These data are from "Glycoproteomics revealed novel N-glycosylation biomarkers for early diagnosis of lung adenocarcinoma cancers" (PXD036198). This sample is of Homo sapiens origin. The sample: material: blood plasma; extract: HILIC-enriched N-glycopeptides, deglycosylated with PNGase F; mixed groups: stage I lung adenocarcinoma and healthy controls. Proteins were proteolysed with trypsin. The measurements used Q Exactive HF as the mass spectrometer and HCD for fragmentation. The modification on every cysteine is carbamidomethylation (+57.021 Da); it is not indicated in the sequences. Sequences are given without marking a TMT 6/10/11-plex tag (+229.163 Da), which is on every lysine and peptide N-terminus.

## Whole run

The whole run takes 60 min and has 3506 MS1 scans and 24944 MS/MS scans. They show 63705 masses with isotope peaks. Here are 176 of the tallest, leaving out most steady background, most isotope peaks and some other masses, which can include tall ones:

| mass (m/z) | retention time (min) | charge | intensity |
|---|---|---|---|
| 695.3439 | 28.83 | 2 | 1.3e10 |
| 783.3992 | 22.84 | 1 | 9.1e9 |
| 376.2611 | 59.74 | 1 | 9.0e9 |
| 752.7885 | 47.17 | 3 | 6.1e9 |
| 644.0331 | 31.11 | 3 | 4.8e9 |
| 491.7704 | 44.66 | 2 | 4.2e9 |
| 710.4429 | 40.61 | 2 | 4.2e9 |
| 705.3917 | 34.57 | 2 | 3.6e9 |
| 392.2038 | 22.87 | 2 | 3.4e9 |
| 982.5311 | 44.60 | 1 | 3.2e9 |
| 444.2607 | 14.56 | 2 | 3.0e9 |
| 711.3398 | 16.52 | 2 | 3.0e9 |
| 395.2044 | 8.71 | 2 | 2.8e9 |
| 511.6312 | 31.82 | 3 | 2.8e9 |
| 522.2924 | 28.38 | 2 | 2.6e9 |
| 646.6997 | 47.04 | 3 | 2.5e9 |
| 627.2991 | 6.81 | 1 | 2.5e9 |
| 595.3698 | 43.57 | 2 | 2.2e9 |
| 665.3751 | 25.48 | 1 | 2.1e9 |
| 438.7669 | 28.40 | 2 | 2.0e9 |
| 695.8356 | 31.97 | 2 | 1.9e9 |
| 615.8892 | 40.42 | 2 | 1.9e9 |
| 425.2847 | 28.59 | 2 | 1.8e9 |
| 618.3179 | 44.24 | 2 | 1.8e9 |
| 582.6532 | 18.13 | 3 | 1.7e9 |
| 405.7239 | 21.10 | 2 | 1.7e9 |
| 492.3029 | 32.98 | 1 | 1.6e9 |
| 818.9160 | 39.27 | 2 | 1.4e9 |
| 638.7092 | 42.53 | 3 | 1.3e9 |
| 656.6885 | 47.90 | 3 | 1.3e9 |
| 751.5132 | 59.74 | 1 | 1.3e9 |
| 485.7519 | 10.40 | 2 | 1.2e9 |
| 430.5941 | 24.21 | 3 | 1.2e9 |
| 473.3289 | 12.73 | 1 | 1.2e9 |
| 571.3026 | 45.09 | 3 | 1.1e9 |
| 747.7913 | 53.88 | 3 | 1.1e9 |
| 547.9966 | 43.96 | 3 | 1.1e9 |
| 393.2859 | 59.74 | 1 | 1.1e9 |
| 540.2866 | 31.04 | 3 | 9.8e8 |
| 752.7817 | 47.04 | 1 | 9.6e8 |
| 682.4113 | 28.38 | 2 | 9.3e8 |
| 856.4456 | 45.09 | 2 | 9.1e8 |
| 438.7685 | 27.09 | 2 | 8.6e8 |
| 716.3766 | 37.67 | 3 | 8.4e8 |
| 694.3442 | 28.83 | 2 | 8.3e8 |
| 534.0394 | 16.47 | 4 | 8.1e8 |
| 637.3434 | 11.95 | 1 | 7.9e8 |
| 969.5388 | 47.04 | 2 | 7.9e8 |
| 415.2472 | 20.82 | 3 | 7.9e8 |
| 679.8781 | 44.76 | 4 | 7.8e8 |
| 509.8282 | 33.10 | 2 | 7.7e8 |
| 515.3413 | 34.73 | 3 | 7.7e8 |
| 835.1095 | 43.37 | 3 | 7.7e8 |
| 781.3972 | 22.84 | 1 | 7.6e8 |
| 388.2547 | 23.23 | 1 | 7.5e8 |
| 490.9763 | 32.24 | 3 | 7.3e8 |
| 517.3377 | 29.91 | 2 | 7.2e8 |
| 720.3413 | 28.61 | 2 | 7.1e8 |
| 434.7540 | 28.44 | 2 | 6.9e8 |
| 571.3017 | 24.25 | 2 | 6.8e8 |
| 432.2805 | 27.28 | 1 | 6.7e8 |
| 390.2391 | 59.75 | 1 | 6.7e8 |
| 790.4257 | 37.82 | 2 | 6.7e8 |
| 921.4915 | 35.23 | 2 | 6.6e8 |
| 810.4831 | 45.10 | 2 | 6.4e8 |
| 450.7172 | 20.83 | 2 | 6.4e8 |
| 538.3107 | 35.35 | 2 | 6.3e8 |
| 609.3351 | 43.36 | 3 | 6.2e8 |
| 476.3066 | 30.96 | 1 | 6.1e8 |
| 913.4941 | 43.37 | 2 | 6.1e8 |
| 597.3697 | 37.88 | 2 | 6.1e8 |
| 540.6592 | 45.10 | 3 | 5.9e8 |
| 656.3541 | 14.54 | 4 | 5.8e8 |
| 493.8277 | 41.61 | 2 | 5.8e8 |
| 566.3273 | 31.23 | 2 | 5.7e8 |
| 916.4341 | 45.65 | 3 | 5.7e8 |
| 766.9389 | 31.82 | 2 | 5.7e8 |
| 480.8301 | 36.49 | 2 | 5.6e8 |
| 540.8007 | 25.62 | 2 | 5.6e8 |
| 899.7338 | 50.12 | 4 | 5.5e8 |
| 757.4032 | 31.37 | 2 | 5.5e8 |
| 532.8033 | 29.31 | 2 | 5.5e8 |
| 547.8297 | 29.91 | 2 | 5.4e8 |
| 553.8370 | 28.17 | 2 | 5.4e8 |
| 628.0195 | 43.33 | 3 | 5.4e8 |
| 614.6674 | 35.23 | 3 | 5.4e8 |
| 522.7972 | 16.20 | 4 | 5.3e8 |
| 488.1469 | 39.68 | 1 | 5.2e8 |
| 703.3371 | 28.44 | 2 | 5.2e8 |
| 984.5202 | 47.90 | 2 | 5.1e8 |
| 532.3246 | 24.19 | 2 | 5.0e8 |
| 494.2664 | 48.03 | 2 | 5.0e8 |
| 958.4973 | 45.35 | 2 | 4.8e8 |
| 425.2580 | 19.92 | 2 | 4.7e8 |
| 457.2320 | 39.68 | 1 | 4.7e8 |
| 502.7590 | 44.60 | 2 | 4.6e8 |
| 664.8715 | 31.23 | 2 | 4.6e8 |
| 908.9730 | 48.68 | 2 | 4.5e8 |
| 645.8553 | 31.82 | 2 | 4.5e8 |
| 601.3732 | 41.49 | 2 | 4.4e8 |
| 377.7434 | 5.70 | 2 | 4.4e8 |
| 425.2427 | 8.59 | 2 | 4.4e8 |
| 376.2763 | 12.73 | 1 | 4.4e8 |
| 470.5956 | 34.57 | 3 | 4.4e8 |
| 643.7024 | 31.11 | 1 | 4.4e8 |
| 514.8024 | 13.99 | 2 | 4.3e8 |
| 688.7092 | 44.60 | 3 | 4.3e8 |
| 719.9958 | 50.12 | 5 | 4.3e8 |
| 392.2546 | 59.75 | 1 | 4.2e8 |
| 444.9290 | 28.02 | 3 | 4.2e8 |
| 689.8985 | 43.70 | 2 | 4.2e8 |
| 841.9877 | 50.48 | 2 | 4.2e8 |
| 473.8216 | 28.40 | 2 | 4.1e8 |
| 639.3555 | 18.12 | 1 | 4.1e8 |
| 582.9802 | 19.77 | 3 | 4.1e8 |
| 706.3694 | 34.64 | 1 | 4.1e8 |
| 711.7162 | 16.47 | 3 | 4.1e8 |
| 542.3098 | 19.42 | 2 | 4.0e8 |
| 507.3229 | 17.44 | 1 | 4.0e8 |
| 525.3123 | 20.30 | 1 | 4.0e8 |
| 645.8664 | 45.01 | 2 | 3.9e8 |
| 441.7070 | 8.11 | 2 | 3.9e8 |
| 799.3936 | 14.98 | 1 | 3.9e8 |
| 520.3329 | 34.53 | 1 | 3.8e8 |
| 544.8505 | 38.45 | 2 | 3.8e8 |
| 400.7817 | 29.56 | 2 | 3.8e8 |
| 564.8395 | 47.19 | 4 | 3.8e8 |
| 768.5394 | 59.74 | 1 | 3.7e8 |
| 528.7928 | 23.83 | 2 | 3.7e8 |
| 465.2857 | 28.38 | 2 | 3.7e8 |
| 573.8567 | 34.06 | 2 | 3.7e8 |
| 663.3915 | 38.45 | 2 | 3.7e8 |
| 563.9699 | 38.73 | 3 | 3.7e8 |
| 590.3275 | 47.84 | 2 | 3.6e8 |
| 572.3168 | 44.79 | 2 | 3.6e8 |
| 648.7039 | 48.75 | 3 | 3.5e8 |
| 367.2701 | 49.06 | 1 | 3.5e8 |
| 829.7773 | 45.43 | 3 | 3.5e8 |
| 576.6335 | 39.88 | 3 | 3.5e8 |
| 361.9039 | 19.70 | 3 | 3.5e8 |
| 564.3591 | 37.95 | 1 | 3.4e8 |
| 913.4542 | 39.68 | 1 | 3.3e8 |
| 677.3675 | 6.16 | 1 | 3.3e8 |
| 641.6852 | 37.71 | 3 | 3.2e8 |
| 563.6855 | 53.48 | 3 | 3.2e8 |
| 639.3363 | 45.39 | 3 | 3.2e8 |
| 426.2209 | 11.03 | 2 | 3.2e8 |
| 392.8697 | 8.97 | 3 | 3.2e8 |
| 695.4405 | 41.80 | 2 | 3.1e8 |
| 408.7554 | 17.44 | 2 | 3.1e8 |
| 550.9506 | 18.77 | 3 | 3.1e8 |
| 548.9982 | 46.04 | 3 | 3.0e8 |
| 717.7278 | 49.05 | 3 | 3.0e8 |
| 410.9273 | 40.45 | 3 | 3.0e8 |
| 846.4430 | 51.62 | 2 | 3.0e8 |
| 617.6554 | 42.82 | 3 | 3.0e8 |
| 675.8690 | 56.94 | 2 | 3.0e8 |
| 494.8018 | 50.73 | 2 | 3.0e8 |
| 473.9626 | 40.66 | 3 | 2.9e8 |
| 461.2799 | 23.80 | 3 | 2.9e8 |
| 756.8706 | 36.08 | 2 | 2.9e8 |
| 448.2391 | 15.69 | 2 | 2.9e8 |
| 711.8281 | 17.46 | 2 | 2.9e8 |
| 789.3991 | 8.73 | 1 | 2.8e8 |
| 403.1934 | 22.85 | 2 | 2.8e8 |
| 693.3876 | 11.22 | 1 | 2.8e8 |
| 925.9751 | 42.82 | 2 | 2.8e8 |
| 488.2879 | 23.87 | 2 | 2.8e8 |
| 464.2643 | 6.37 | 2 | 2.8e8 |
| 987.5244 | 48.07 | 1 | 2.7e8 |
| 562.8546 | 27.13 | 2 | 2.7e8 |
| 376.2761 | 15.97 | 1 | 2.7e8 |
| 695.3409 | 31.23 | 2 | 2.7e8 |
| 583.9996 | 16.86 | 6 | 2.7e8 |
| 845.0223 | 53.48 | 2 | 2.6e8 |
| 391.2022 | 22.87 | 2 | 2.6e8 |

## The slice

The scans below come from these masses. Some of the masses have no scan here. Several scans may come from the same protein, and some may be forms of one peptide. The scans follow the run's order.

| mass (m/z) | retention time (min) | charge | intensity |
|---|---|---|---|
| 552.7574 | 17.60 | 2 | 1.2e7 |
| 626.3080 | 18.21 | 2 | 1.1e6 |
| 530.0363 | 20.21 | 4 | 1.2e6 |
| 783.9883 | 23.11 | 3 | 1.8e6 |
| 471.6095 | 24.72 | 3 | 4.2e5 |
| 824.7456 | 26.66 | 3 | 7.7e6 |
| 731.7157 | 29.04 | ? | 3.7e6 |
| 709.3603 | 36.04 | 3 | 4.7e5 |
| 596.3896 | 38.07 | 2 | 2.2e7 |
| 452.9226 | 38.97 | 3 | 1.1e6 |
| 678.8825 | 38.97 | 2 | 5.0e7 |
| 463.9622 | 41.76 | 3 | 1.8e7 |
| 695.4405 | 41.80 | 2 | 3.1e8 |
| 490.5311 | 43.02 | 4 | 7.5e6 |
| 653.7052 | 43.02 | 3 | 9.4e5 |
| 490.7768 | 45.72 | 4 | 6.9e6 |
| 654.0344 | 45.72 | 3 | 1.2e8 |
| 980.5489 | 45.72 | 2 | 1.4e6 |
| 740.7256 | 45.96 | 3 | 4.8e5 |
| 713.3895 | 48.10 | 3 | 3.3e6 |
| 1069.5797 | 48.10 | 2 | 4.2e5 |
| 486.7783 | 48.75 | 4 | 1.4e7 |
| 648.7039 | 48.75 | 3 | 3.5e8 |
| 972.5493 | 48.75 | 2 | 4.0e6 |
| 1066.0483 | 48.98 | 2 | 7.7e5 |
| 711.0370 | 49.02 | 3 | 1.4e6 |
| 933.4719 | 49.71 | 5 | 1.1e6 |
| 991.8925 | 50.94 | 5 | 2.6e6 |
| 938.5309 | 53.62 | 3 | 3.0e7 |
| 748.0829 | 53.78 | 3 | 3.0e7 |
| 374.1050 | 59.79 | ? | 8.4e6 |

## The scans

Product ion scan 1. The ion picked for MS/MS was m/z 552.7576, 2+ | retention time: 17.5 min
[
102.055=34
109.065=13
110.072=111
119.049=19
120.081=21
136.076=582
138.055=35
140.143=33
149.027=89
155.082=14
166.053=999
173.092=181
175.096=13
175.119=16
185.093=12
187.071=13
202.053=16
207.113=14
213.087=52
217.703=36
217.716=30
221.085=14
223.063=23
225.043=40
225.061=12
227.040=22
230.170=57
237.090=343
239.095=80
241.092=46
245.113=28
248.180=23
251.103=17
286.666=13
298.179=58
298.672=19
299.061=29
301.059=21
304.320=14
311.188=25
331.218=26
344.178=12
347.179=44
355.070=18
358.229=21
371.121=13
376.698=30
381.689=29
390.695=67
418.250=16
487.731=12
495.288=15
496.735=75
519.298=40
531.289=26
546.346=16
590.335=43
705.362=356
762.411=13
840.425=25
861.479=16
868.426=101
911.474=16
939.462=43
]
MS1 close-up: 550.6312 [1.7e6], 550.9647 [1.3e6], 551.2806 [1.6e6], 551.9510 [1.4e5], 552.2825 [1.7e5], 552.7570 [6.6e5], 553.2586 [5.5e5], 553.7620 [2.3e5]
Assignments: 166.053 y1+, 237.090 y2+, 331.218 b1+, 418.250 b2+, 519.298 b3+, 590.335 b4+, 705.362 b5+, 868.426 b6+, 939.462 b7+, 102.055 y1-CH4SO+, 173.092 y2-CH4SO+, 840.425 a6+, 187.071 internal-AD, 136.076 Imm-Y, 230.170 cleaved tag
First choice: TSTADYAM(ox) (0.99)
Protein: Fibrinogen gamma chain (FGG, P02679)

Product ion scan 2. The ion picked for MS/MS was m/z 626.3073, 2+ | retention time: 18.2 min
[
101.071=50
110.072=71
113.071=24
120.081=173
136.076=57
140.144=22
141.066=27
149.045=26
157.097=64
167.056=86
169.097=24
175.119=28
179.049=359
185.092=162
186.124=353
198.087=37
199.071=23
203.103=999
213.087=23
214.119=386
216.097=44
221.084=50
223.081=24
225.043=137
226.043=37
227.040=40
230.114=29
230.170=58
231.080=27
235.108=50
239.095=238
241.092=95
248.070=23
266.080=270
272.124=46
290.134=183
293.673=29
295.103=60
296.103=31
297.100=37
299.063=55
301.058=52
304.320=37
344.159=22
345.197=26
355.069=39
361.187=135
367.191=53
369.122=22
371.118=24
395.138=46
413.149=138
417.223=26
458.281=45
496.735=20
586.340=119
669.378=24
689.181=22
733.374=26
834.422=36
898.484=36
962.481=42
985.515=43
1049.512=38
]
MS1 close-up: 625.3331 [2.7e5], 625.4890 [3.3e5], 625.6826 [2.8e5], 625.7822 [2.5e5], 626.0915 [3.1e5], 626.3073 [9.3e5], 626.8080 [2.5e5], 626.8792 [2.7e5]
Assignments: 203.103 y2+, 290.134 y3+, 345.197 b1+, 458.281 b2+, 586.340 b3+, 733.374 b4+, 834.422 b5+, 962.481 b6+, 1049.512 b7+, 185.092 y2-H2O+, 272.124 y3-H2O+, 669.378 b4-CH4SO+, 898.484 b6-CH4SO+, 985.515 b7-CH4SO+, 101.071 Imm-Q, 230.170 cleaved tag
First choice: DIQM(ox)TQSPS (0.99)
Protein: Immunoglobulin kappa light chain (P0DOX7) (or a close relative)

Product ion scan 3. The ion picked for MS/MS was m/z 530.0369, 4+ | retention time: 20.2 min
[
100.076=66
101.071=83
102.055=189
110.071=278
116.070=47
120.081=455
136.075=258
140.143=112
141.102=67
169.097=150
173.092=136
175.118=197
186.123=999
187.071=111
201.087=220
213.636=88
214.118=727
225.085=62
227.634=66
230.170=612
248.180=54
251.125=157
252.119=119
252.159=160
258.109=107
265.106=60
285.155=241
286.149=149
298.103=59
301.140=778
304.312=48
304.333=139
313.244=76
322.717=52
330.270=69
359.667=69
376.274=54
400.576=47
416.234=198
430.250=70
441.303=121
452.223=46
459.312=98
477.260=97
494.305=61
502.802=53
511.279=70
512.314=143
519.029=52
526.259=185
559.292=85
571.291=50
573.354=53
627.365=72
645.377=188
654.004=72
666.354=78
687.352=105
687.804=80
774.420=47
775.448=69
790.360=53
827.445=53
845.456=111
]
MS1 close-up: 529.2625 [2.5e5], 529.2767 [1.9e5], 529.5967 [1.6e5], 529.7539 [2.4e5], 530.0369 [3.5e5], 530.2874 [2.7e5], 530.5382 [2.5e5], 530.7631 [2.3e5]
Assignments: nothing assigned
First choice: unassigned

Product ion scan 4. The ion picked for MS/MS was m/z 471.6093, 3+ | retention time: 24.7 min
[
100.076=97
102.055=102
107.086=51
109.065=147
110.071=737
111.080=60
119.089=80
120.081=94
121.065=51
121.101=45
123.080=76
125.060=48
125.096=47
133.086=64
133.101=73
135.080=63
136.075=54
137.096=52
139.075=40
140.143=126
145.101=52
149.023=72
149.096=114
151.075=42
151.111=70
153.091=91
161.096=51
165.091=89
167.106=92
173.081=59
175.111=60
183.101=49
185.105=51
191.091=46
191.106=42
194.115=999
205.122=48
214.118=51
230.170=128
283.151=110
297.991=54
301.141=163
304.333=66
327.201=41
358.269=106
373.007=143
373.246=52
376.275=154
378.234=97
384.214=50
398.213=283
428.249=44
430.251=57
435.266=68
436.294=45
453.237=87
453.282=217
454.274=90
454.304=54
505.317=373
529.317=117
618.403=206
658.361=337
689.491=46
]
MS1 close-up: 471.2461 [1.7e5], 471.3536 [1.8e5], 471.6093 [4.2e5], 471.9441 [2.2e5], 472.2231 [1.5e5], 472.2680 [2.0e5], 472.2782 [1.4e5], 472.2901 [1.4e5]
Assignments: 376.275 y1+, 505.317 y2+, 618.403 y3+, 378.234 y4++, 430.251 b2+, 529.317 b3+, 658.361 b4+, 398.213 b5++, 102.055 Imm-E, 110.071 Imm-H, 230.170 cleaved tag
First choice: EAVEHLQ(deam)K (0.99)
Protein: Apolipoprotein A-IV (APOA4, P06727)

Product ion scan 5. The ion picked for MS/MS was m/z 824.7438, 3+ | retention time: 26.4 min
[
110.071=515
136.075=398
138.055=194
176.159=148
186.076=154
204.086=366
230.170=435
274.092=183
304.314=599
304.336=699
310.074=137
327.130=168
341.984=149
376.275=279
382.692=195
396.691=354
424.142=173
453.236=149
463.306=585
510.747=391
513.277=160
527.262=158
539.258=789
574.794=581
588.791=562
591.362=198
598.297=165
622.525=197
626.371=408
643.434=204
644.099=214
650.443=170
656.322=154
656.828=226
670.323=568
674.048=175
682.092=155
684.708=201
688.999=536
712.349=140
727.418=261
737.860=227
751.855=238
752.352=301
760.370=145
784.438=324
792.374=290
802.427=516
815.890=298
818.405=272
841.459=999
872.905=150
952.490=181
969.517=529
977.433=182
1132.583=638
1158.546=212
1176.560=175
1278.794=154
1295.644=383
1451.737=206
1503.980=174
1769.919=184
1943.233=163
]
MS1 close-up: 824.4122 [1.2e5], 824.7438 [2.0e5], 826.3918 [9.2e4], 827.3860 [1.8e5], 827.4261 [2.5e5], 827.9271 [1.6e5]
Assignments: 376.275 y1+, 463.306 y2+, 626.371 y3+, 727.418 y4+, 784.438 y5+, 841.459 y6+, 969.517 y7+, 1132.583 y8+, 1295.644 y9+, 1451.737 y11+, 527.262 b2+, 598.297 b3+, 792.374 b5+, 396.691 b5++, 453.236 b6++, 510.747 b7++, 539.258 b8++, 588.791 b9++, 670.323 b10++, 751.855 b11++, 815.890 b12++, 872.905 b14++, 952.490 y7-NH3+, 818.405 parent-H2O+++, 110.071 Imm-H, 136.075 Imm-Y, 230.170 cleaved tag, 752.352 b11++ isotope
First choice: CHAGHLN(deam)GVYYQGGTYSK selected as M+1 (0.90)
Protein: Fibrinogen gamma chain (FGG, P02679)

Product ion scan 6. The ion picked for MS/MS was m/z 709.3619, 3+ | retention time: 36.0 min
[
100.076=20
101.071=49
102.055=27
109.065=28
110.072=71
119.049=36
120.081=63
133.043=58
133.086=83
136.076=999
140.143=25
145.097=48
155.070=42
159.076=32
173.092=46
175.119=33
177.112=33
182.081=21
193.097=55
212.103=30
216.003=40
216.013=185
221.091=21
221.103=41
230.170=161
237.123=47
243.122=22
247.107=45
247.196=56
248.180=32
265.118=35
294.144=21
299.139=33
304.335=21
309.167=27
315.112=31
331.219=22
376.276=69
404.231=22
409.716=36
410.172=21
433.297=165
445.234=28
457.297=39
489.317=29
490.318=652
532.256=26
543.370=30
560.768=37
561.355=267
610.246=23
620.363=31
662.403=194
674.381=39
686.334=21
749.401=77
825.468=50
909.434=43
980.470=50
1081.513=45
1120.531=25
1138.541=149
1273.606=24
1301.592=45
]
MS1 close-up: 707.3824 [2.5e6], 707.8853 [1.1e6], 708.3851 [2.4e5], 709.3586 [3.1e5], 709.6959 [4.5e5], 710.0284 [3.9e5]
Assignments: 376.276 y1+, 433.297 y2+, 490.318 y3+, 561.355 y4+, 662.403 y5+, 825.468 y6+, 457.297 b2+, 620.363 b3+, 749.401 b4+, 909.434 b5+, 980.470 b6+, 1081.513 b7+, 1138.541 b8+, 1301.592 b9+, 404.231 y6-H2O++, 1120.531 b8-H2O+, 1273.606 a9+, 145.097 internal-AT-CO, 159.076 internal-TG, 173.092 internal-AT, 193.097 internal-GY-CO, 221.091 internal-GY, 237.123 internal-YT-CO, 247.107 internal-YT-H2O, 265.118 internal-YT, 101.071 Imm-Q, 102.055 Imm-E, 133.043 Imm-C(cam), 136.076 Imm-Y, 230.170 cleaved tag
First choice: VQYECATGYYTAGGK (0.99)
Protein: Coagulation factor XIII B chain (F13B, P05160)

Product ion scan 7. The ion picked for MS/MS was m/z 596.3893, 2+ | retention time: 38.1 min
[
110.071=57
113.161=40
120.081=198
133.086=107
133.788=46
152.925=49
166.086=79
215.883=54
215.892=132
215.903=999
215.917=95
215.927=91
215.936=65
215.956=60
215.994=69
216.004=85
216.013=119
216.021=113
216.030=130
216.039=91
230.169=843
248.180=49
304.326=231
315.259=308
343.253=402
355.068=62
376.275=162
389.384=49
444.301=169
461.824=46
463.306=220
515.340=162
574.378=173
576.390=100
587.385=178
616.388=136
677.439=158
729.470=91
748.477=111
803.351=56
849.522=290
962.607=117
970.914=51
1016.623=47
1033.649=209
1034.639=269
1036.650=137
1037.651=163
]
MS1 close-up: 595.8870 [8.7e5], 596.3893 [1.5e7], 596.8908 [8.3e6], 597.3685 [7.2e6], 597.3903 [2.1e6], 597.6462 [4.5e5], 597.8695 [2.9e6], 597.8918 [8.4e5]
Assignments: 376.275 y1+, 463.306 y2+, 576.390 y3+, 677.439 y4+, 748.477 y5+, 849.522 y6+, 343.253 b1+, 444.301 b2+, 515.340 b3+, 616.388 b4+, 729.470 b5+, 315.259 a1+, 587.385 parent-H2O++, 230.169 cleaved tag
First choice: LTATLSK (0.99)
Protein: Immunoglobulin heavy constant alpha 1 (IGHA1, P01876)

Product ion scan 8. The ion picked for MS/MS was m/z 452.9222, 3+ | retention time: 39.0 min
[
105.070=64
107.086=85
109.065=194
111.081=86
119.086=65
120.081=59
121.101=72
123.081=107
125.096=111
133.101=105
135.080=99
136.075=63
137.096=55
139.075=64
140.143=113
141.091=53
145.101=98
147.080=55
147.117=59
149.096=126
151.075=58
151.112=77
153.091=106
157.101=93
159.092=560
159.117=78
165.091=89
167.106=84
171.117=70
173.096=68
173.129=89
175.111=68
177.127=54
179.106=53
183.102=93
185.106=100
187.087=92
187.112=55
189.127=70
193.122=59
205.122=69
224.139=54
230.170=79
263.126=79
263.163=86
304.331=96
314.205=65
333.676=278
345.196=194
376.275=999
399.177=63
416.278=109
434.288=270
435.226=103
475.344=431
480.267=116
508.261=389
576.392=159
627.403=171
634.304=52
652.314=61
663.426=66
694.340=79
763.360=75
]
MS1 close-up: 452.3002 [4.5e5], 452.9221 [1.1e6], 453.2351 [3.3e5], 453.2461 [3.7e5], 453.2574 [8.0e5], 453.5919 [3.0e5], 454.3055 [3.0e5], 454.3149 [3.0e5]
Assignments: 376.275 y1+, 475.344 y2+, 576.392 y3+, 663.426 y4+, 345.196 b1+, 508.261 b2+, 694.340 b3+, 763.360 b4-H2O+, 480.267 a2+, 136.075 Imm-Y, 159.092 Imm-W, 230.170 cleaved tag
First choice: DYWSTVK (0.99)
Protein: Apolipoprotein C-III (APOC3, P02656)

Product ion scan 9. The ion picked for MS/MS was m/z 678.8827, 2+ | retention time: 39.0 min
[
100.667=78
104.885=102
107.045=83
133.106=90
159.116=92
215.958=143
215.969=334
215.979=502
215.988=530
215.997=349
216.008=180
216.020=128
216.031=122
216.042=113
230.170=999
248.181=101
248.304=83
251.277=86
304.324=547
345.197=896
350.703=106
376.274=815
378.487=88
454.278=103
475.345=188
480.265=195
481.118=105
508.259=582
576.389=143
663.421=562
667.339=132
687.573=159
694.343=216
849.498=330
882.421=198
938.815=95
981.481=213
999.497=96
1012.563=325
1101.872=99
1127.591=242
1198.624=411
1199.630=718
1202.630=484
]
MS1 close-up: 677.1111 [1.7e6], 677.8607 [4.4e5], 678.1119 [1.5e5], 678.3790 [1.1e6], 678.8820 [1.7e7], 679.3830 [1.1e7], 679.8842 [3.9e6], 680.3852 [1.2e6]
Same neutral mass as scan 8, in a different charge state and at about the same time. The peaks in common include scan 8's b1+, b2+, b3+, y1+, y2+, y3+ and y4+.
Assignments: 376.274 y1+, 475.345 y2+, 576.389 y3+, 663.421 y4+, 849.498 y5+, 1012.563 y6+, 345.197 b1+, 508.259 b2+, 694.343 b3+, 882.421 b5+, 981.481 b6+, 480.265 a2+, 230.170 cleaved tag
First choice: DYWSTVK (0.99)
Protein: Apolipoprotein C-III (APOC3, P02656)

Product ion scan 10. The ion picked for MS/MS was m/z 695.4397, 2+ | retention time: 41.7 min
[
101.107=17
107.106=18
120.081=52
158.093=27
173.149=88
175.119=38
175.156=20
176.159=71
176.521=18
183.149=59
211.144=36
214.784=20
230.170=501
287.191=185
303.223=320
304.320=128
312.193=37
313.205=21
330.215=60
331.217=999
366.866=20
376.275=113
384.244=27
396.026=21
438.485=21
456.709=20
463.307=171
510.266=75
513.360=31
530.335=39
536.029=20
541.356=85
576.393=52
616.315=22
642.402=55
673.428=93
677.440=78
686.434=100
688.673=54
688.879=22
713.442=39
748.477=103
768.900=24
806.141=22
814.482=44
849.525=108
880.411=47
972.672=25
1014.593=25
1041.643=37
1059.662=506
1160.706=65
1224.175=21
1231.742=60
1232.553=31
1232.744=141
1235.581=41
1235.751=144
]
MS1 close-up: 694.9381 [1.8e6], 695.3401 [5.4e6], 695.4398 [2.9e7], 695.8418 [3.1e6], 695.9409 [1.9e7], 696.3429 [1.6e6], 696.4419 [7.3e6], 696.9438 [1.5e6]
Compared with scan 7, the neutral mass is about 198.10 Da heavier. The peaks in common include that scan's y1+, y2+, y3+, y4+, y5+ and y6+. Moved by the same mass: scan 7's b1+ to 541.356 (b3+ here), b2+ to 642.402 (b4+ here), b3+ to 713.442 (b5+ here), b4+ to 814.482 (b6+ here).
Assignments: 376.275 y1+, 463.307 y2+, 576.393 y3+, 677.440 y4+, 748.477 y5+, 849.525 y6+, 1059.662 y8+, 530.335 y8++, 331.217 b1+, 541.356 b3+, 642.402 b4+, 713.442 b5+, 814.482 b6+, 330.215 y4-H2O++, 1041.643 y8-H2O+, 303.223 a1+, 513.360 a3+, 686.434 parent-H2O++, 183.149 internal-PL-CO, 211.144 internal-PL, 312.193 internal-PLT, 230.170 cleaved tag
First choice: TPLTATLSK (0.99)
Protein: Immunoglobulin heavy constant alpha 1 (IGHA1, P01876)

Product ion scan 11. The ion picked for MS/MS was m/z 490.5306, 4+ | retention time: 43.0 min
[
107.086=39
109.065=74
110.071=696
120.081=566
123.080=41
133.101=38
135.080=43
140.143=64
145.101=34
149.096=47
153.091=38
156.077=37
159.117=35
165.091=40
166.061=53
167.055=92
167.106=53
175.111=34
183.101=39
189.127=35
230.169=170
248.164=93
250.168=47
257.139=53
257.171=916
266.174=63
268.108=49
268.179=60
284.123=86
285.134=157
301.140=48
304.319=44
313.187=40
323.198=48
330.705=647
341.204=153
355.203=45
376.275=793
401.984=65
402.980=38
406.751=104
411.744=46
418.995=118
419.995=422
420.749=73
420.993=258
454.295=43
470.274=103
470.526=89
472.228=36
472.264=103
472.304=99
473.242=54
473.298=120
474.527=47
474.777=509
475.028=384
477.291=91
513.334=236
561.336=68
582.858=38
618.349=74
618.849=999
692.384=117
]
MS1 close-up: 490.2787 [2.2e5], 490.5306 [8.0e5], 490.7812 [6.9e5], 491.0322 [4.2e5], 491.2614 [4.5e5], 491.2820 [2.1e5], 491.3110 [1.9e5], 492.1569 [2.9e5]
Assignments: nothing assigned
First choice: no reliable match

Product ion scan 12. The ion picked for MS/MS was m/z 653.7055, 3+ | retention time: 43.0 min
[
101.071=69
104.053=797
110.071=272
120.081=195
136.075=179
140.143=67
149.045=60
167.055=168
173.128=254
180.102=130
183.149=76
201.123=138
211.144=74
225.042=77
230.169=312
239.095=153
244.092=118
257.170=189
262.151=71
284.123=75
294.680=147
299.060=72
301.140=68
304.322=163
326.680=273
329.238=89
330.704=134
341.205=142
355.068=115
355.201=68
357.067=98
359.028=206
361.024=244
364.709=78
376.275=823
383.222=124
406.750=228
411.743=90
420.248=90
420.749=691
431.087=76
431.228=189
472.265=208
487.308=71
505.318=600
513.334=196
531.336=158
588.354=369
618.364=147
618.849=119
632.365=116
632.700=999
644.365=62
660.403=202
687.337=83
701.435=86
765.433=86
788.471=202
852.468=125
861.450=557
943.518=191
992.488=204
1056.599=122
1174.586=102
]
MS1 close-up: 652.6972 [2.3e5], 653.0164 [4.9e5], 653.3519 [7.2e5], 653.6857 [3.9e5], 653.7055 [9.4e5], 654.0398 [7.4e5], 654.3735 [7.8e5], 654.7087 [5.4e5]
Assignments: 376.275 y1+, 513.334 y2+, 257.170 y2++, 660.403 y3+, 330.704 y3++, 943.518 y6+, 472.265 y6++, 1056.599 y7+, 284.123 internal-PAD, 104.053 Imm-M, 110.071 Imm-H, 120.081 Imm-F, 230.169 cleaved tag
First choice: NLSM(ox)PLLPADFHK selected as M+2 (0.35)
Protein: Heparin cofactor 2 (SERPIND1, P05546), if the peptide is right

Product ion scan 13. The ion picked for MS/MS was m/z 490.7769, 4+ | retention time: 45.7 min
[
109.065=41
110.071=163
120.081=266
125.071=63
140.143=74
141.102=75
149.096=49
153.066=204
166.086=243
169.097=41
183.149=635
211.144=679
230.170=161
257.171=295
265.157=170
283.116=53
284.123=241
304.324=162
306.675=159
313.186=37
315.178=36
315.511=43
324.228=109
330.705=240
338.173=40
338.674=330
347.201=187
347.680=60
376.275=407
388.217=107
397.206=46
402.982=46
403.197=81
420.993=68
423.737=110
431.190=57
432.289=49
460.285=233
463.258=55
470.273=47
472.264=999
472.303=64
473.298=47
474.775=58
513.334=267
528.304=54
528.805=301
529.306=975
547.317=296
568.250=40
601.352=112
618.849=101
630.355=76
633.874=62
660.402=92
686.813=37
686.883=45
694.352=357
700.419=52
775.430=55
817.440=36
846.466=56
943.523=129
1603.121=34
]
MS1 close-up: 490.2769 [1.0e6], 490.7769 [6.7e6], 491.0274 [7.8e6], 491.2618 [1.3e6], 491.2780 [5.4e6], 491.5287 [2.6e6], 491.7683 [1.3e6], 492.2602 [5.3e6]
Assignments: 376.275 y1+, 513.334 y2+, 257.171 y2++, 660.402 y3+, 330.705 y3++, 775.430 y4+, 388.217 y4++, 846.466 y5+, 423.737 y5++, 943.523 y6+, 472.264 y6++, 315.178 y6+++, 528.805 y7++, 633.874 y9++, 463.258 y6-H2O++, 284.123 internal-PAD, 324.228 internal-PLL, 397.206 internal-LPAD, 431.190 internal-PADF, 568.250 internal-PADFH, 110.071 Imm-H, 120.081 Imm-F, 230.170 cleaved tag, 315.511 y6+++ isotope, 529.306 y7++ isotope
First choice: N(deam)LSM(ox)PLLPADFHK selected as M+2 (0.85)
Protein: Heparin cofactor 2 (SERPIND1, P05546)

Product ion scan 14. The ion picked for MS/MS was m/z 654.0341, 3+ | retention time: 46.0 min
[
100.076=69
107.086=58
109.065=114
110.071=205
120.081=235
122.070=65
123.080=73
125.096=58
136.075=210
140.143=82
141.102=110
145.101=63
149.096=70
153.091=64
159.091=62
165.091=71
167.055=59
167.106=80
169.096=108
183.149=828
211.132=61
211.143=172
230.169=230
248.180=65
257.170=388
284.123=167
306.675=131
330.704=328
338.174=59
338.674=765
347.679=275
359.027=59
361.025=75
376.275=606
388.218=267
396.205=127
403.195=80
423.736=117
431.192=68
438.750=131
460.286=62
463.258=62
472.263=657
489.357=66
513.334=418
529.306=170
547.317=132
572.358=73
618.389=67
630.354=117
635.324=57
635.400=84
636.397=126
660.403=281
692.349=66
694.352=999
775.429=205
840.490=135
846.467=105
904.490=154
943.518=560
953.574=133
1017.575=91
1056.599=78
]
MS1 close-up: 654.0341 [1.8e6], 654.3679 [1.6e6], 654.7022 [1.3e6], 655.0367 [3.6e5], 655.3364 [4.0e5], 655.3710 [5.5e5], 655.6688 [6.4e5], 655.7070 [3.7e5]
Assignments: 376.275 y1+, 513.334 y2+, 257.170 y2++, 660.403 y3+, 330.704 y3++, 775.429 y4+, 388.218 y4++, 846.467 y5+, 423.736 y5++, 943.518 y6+, 472.263 y6++, 1056.599 y7+, 692.349 b4+, 463.258 y6-H2O++, 284.123 internal-PAD, 431.192 internal-PADF, 110.071 Imm-H, 120.081 Imm-F, 230.169 cleaved tag
First choice: N(deam)LSM(ox)PLLPADFHK selected as M+2 (0.90)
Protein: Heparin cofactor 2 (SERPIND1, P05546)

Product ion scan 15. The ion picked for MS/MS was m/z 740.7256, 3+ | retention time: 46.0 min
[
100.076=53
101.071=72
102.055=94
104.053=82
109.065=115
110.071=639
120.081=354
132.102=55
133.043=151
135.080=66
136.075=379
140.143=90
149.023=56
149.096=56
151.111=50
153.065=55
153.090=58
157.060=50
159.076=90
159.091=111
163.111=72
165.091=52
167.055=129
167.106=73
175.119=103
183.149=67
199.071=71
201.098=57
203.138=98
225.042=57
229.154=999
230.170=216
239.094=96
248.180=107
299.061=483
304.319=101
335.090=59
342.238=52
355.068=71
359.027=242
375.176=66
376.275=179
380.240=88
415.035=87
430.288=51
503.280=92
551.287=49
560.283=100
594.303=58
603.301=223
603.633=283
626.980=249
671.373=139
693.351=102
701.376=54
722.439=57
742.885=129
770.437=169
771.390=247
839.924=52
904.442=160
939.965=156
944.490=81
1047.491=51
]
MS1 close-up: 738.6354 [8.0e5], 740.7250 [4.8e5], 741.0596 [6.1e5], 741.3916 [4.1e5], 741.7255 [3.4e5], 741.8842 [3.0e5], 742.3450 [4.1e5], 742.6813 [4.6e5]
Assignments: 132.102 y1+, 229.154 y2+, 342.238 y3+, 380.240 b3++, 693.351 b8++, 742.885 b9++, 771.390 b10++, 839.924 b11++, 904.442 b12++, 939.965 b13++, 102.055 Imm-E, 104.053 Imm-M, 110.071 Imm-H, 120.081 Imm-F, 133.043 Imm-C(cam), 230.170 cleaved tag
First choice: KGDTFSCMVGHEALPL (0.99)
Protein: Immunoglobulin heavy constant alpha 1 (IGHA1, P01876)

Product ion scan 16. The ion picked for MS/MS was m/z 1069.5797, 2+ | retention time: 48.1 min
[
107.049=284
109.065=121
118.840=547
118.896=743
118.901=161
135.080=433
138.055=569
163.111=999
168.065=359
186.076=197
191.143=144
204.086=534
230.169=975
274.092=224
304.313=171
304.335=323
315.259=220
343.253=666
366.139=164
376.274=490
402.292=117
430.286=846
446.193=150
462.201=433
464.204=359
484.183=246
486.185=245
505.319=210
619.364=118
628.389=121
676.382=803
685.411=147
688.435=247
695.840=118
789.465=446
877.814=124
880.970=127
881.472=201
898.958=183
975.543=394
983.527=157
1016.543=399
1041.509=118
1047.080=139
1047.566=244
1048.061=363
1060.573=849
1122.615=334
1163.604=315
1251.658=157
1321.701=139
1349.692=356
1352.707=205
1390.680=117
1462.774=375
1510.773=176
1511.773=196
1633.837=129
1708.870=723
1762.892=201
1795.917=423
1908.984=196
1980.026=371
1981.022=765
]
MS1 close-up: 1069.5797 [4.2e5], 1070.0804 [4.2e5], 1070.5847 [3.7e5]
Assignments: 376.274 y1+, 505.319 y2+, 619.364 y3+, 676.382 y4+, 789.465 y5+, 975.543 y6+, 1122.615 y7+, 1251.658 y8+, 1352.707 y9+, 1510.773 y11+, 1708.870 y13+, 1795.917 y14+, 343.253 b1+, 430.286 b2+, 628.389 b4+, 685.411 b5+, 1016.543 b8+, 1163.604 b9+, 1349.692 b10+, 1462.774 b11+, 1633.837 b13+, 1762.892 b14+, 315.259 a1+, 402.292 a2+, 1321.701 a10+, 1060.573 parent-H2O++, 230.169 cleaved tag, 1511.773 y11+ isotope
First choice: LSPTGTTEFWLGNEK (0.99)
Protein: Fibrinogen gamma chain (FGG, P02679)

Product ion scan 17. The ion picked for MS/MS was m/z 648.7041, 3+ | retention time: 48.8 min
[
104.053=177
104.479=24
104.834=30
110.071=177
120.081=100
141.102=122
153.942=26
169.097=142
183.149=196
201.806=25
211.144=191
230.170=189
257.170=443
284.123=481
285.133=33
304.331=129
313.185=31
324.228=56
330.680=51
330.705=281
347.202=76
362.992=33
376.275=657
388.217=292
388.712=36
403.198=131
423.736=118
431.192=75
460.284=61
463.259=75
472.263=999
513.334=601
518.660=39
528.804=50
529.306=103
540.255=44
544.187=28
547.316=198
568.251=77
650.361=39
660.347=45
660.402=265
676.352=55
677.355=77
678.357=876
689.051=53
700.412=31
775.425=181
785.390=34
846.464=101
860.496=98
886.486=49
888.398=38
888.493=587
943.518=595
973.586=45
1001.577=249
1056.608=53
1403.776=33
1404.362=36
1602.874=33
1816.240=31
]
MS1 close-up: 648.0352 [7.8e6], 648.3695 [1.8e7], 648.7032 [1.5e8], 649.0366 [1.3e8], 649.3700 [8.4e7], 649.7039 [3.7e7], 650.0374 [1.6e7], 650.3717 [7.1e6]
Assignments: 376.275 y1+, 513.334 y2+, 257.170 y2++, 660.402 y3+, 330.705 y3++, 775.425 y4+, 388.217 y4++, 846.464 y5+, 423.736 y5++, 943.518 y6+, 472.263 y6++, 1056.608 y7+, 528.804 y7++, 676.352 b4+, 886.486 b6+, 463.259 y6-H2O++, 141.102 internal-PA-CO, 169.097 internal-PA, 183.149 internal-PL-CO, 211.144 internal-PL, 284.123 internal-PAD, 285.133 internal-FH, 324.228 internal-PLL, 431.192 internal-PADF, 568.251 internal-PADFH, 104.053 Imm-M, 110.071 Imm-H, 120.081 Imm-F, 230.170 cleaved tag, 529.306 y7++ isotope, 677.355 b4+ isotope, 678.357 b4+ 2nd isotope
First choice: N(deam)LSMPLLPADFHK selected as M+2 (0.90)
Protein: Heparin cofactor 2 (SERPIND1, P05546)

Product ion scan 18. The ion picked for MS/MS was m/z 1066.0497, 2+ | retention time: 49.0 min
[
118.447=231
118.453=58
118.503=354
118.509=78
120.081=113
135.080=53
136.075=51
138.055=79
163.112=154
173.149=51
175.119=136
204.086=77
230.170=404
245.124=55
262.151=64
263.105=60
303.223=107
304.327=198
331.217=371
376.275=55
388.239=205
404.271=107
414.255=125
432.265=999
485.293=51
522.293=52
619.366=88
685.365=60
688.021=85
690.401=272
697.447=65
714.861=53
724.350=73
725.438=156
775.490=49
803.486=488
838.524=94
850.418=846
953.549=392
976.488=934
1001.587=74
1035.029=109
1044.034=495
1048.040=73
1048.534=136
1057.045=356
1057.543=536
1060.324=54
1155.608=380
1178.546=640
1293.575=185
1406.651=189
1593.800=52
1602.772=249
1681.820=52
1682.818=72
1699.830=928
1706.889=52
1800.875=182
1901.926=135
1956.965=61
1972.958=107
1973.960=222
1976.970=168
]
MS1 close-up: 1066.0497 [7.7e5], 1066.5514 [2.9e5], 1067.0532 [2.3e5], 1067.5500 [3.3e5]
Assignments: 175.119 y1+, 262.151 y2+, 685.365 y5+, 976.488 y8+, 1178.546 y10+, 1293.575 y11+, 1406.651 y12+, 1602.772 y14+, 1699.830 y15+, 850.418 y15++, 1800.875 y16+, 331.217 b1+, 432.265 b2+, 725.438 b5+, 838.524 b6+, 953.549 b7+, 1155.608 b9+, 1593.800 b13+, 1706.889 b14+, 1956.965 b16+, 245.124 y2-NH3+, 1681.820 y15-H2O+, 1682.818 y15-NH3+, 414.255 b2-H2O+, 303.223 a1+, 404.271 a2+, 697.447 a5+, 1057.045 parent-H2O++, 1057.543 parent-NH3++, 522.293 internal-PPVLD, 120.081 Imm-F, 136.075 Imm-Y, 230.170 cleaved tag
First choice: TTPPVLDSDGSFFLYSR (0.99)
Protein: Immunoglobulin heavy constant gamma 4 (IGHG4, P01861)

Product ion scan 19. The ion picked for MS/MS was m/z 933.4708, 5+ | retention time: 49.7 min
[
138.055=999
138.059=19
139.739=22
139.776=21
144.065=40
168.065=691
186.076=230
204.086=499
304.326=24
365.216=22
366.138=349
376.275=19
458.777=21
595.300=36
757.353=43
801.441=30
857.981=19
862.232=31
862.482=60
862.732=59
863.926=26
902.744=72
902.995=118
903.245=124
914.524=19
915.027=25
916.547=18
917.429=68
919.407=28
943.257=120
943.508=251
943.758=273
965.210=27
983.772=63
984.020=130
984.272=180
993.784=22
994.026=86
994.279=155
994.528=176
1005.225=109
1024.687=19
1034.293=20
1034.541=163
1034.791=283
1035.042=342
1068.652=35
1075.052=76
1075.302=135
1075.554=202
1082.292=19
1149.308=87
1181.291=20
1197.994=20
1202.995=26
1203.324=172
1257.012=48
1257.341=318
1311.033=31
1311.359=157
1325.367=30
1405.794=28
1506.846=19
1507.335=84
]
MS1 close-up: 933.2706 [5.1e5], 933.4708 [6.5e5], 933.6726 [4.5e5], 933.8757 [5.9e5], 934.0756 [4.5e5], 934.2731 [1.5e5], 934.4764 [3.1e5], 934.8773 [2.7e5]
Assignments: 376.275 y1+, 916.547 b4+, 458.777 b4++, 801.441 b10++, 857.981 b11++, 914.524 b12++, 138.055 HexNAc fragment, 144.065 HexNAc fragment, 168.065 HexNAc-2H2O, 186.076 HexNAc-H2O, 204.086 HexNAc, 366.138 HexHexNAc, 1005.225 Y1+++, 1405.794 Y0++, 1507.335 Y1++, 915.027 b12++ isotope
First choice: VDKDLQSLEDILHQVENK plus an N-glycan near 1851 Da; its composition is open, taking the precursor as the M+2 isotope peak (0.90)
Protein: Fibrinogen gamma chain (FGG, P02679)

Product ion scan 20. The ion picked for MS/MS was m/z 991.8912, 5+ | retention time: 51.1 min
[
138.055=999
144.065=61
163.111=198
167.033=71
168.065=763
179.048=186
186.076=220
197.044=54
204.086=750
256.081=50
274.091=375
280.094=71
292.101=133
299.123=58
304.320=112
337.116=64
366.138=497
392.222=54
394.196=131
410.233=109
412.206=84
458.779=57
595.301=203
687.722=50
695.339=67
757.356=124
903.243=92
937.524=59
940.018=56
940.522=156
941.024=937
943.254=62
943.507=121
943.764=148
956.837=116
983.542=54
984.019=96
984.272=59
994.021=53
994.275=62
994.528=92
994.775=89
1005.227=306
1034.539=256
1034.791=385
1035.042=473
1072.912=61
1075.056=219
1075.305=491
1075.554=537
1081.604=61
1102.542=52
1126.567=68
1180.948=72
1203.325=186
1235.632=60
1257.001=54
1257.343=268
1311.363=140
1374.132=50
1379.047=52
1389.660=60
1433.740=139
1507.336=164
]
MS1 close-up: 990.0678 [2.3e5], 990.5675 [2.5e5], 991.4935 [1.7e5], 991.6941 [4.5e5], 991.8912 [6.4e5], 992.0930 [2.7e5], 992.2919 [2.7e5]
Assignments: nothing assigned
First choice: no reliable match

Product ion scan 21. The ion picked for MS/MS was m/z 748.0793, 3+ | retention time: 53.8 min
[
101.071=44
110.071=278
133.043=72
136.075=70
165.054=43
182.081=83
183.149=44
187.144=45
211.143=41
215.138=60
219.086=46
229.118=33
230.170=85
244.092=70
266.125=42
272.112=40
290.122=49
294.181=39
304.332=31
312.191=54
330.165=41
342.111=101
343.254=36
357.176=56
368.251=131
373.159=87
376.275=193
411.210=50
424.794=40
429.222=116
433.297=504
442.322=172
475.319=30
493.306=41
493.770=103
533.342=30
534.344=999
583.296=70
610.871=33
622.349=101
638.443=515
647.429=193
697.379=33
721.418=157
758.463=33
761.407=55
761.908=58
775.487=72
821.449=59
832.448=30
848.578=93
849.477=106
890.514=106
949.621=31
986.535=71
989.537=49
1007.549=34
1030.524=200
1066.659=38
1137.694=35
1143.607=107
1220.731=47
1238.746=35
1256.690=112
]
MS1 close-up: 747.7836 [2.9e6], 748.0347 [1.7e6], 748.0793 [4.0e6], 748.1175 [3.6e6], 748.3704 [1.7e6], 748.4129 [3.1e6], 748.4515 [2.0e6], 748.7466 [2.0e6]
Assignments: 376.275 y1+, 1030.524 b7+, 1143.607 b8+, 1256.690 b9+, 697.379 b10++, 761.407 b11++, 101.071 Imm-Q, 110.071 Imm-H, 230.170 cleaved tag, 761.908 b11++ isotope
First choice: DLQSLEDILHQVEN(deam)K selected as M+2 (0.30)
Protein: Fibrinogen gamma chain (FGG, P02679), if the peptide is right

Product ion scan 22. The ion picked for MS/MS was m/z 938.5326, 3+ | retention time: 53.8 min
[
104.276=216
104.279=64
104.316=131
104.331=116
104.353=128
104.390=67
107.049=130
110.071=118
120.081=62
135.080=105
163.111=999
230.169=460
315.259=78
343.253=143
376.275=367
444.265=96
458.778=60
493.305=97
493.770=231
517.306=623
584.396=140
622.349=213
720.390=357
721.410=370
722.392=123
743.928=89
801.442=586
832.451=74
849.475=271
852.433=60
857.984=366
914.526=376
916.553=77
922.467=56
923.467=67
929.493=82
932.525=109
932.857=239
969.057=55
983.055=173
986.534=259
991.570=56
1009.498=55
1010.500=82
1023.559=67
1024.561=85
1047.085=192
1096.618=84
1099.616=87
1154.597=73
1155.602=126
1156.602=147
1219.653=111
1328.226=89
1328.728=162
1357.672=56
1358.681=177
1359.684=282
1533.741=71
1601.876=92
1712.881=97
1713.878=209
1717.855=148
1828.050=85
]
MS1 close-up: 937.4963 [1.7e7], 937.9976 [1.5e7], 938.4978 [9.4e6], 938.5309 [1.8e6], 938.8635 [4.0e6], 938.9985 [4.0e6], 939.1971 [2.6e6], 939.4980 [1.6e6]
Assignments: 376.275 y1+, 444.265 b2+, 916.553 b4+, 458.778 b4++, 743.928 b9++, 1601.876 b10+, 801.442 b10++, 857.984 b11++, 1828.050 b12+, 914.526 b12++, 983.055 b13++, 1047.085 b14++, 1096.618 b15++, 849.475 b11-NH3++, 110.071 Imm-H, 230.169 cleaved tag
First choice: VDKDLQSLEDILHQVEN(deam)K selected as M+2 (0.50); alternatively VDKDLQSLEDILHQVENK selected as M+3 (0.40)
The extra dalton could be deamidation or an isotope peak.
Protein: Fibrinogen gamma chain (FGG, P02679)

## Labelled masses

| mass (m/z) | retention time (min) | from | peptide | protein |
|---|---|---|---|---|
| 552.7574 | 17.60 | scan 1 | TSTADYAM(ox) | FGG |
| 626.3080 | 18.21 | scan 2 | DIQM(ox)TQSPS | Immunoglobulin kappa light chain (P0DOX7) (or a close relative) |
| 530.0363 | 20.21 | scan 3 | unassigned | - |
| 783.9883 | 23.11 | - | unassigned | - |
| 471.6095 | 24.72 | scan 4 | EAVEHLQ(deam)K | APOA4 |
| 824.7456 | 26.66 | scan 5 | CHAGHLN(deam)GVYYQGGTYSK selected as M+1 | FGG |
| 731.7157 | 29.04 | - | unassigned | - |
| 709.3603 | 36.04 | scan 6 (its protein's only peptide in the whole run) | VQYECATGYYTAGGK | F13B (rests on one peptide) |
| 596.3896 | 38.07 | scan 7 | LTATLSK | IGHA1 |
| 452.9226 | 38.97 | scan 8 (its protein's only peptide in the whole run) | DYWSTVK | APOC3 (rests on one peptide) |
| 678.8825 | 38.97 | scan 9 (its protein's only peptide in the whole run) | DYWSTVK | APOC3 (rests on one peptide) |
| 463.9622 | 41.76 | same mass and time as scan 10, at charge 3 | TPLTATLSK | IGHA1 |
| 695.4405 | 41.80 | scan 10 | TPLTATLSK | IGHA1 |
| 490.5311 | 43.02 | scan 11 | unassigned | - |
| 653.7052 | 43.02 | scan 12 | NLSM(ox)PLLPADFHK selected as M+2 (only a guess) | SERPIND1, if the peptide is right |
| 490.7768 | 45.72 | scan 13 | N(deam)LSM(ox)PLLPADFHK selected as M+2 | SERPIND1 |
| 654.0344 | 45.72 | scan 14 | N(deam)LSM(ox)PLLPADFHK selected as M+2 | SERPIND1 |
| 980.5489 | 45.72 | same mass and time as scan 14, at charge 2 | N(deam)LSM(ox)PLLPADFHK selected as M+2 | SERPIND1 |
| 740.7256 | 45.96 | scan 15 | KGDTFSCMVGHEALPL | IGHA1 |
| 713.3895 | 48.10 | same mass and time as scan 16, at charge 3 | LSPTGTTEFWLGNEK | FGG |
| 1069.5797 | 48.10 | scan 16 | LSPTGTTEFWLGNEK | FGG |
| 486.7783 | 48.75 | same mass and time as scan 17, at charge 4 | N(deam)LSMPLLPADFHK selected as M+2 | SERPIND1 |
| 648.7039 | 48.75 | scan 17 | N(deam)LSMPLLPADFHK selected as M+2 | SERPIND1 |
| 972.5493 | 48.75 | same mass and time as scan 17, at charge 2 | N(deam)LSMPLLPADFHK selected as M+2 | SERPIND1 |
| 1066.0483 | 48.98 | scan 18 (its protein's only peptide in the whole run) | TTPPVLDSDGSFFLYSR | IGHG4 (rests on one peptide) |
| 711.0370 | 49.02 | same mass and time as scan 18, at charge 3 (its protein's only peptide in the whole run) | TTPPVLDSDGSFFLYSR | IGHG4 (rests on one peptide) |
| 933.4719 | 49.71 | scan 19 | VDKDLQSLEDILHQVENK, glycosylated (about 1851 Da of glycan, composition uncertain), taking the precursor as the M+2 isotope peak | FGG |
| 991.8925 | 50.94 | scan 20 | unassigned | - |
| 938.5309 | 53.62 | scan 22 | VDKDLQSLEDILHQVEN(deam)K selected as M+2 (uncertain) | FGG |
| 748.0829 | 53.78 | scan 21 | DLQSLEDILHQVEN(deam)K selected as M+2 (only a guess) | FGG, if the peptide is right |
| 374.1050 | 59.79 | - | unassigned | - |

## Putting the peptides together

- Scans 1, 5, 16, 19 and 22: 4 peptides of Fibrinogen gamma chain (FGG, P02679). These scans cover residues 62-79, 244-258, 283-290 and 365-382 of its 453 residues. Scan 21 may belong here too.
- Scans 7, 10 and 15: 3 peptides of Immunoglobulin heavy constant alpha 1 (IGHA1, P01876). These scans cover residues 213-221 and 307-322 of its 398 residues.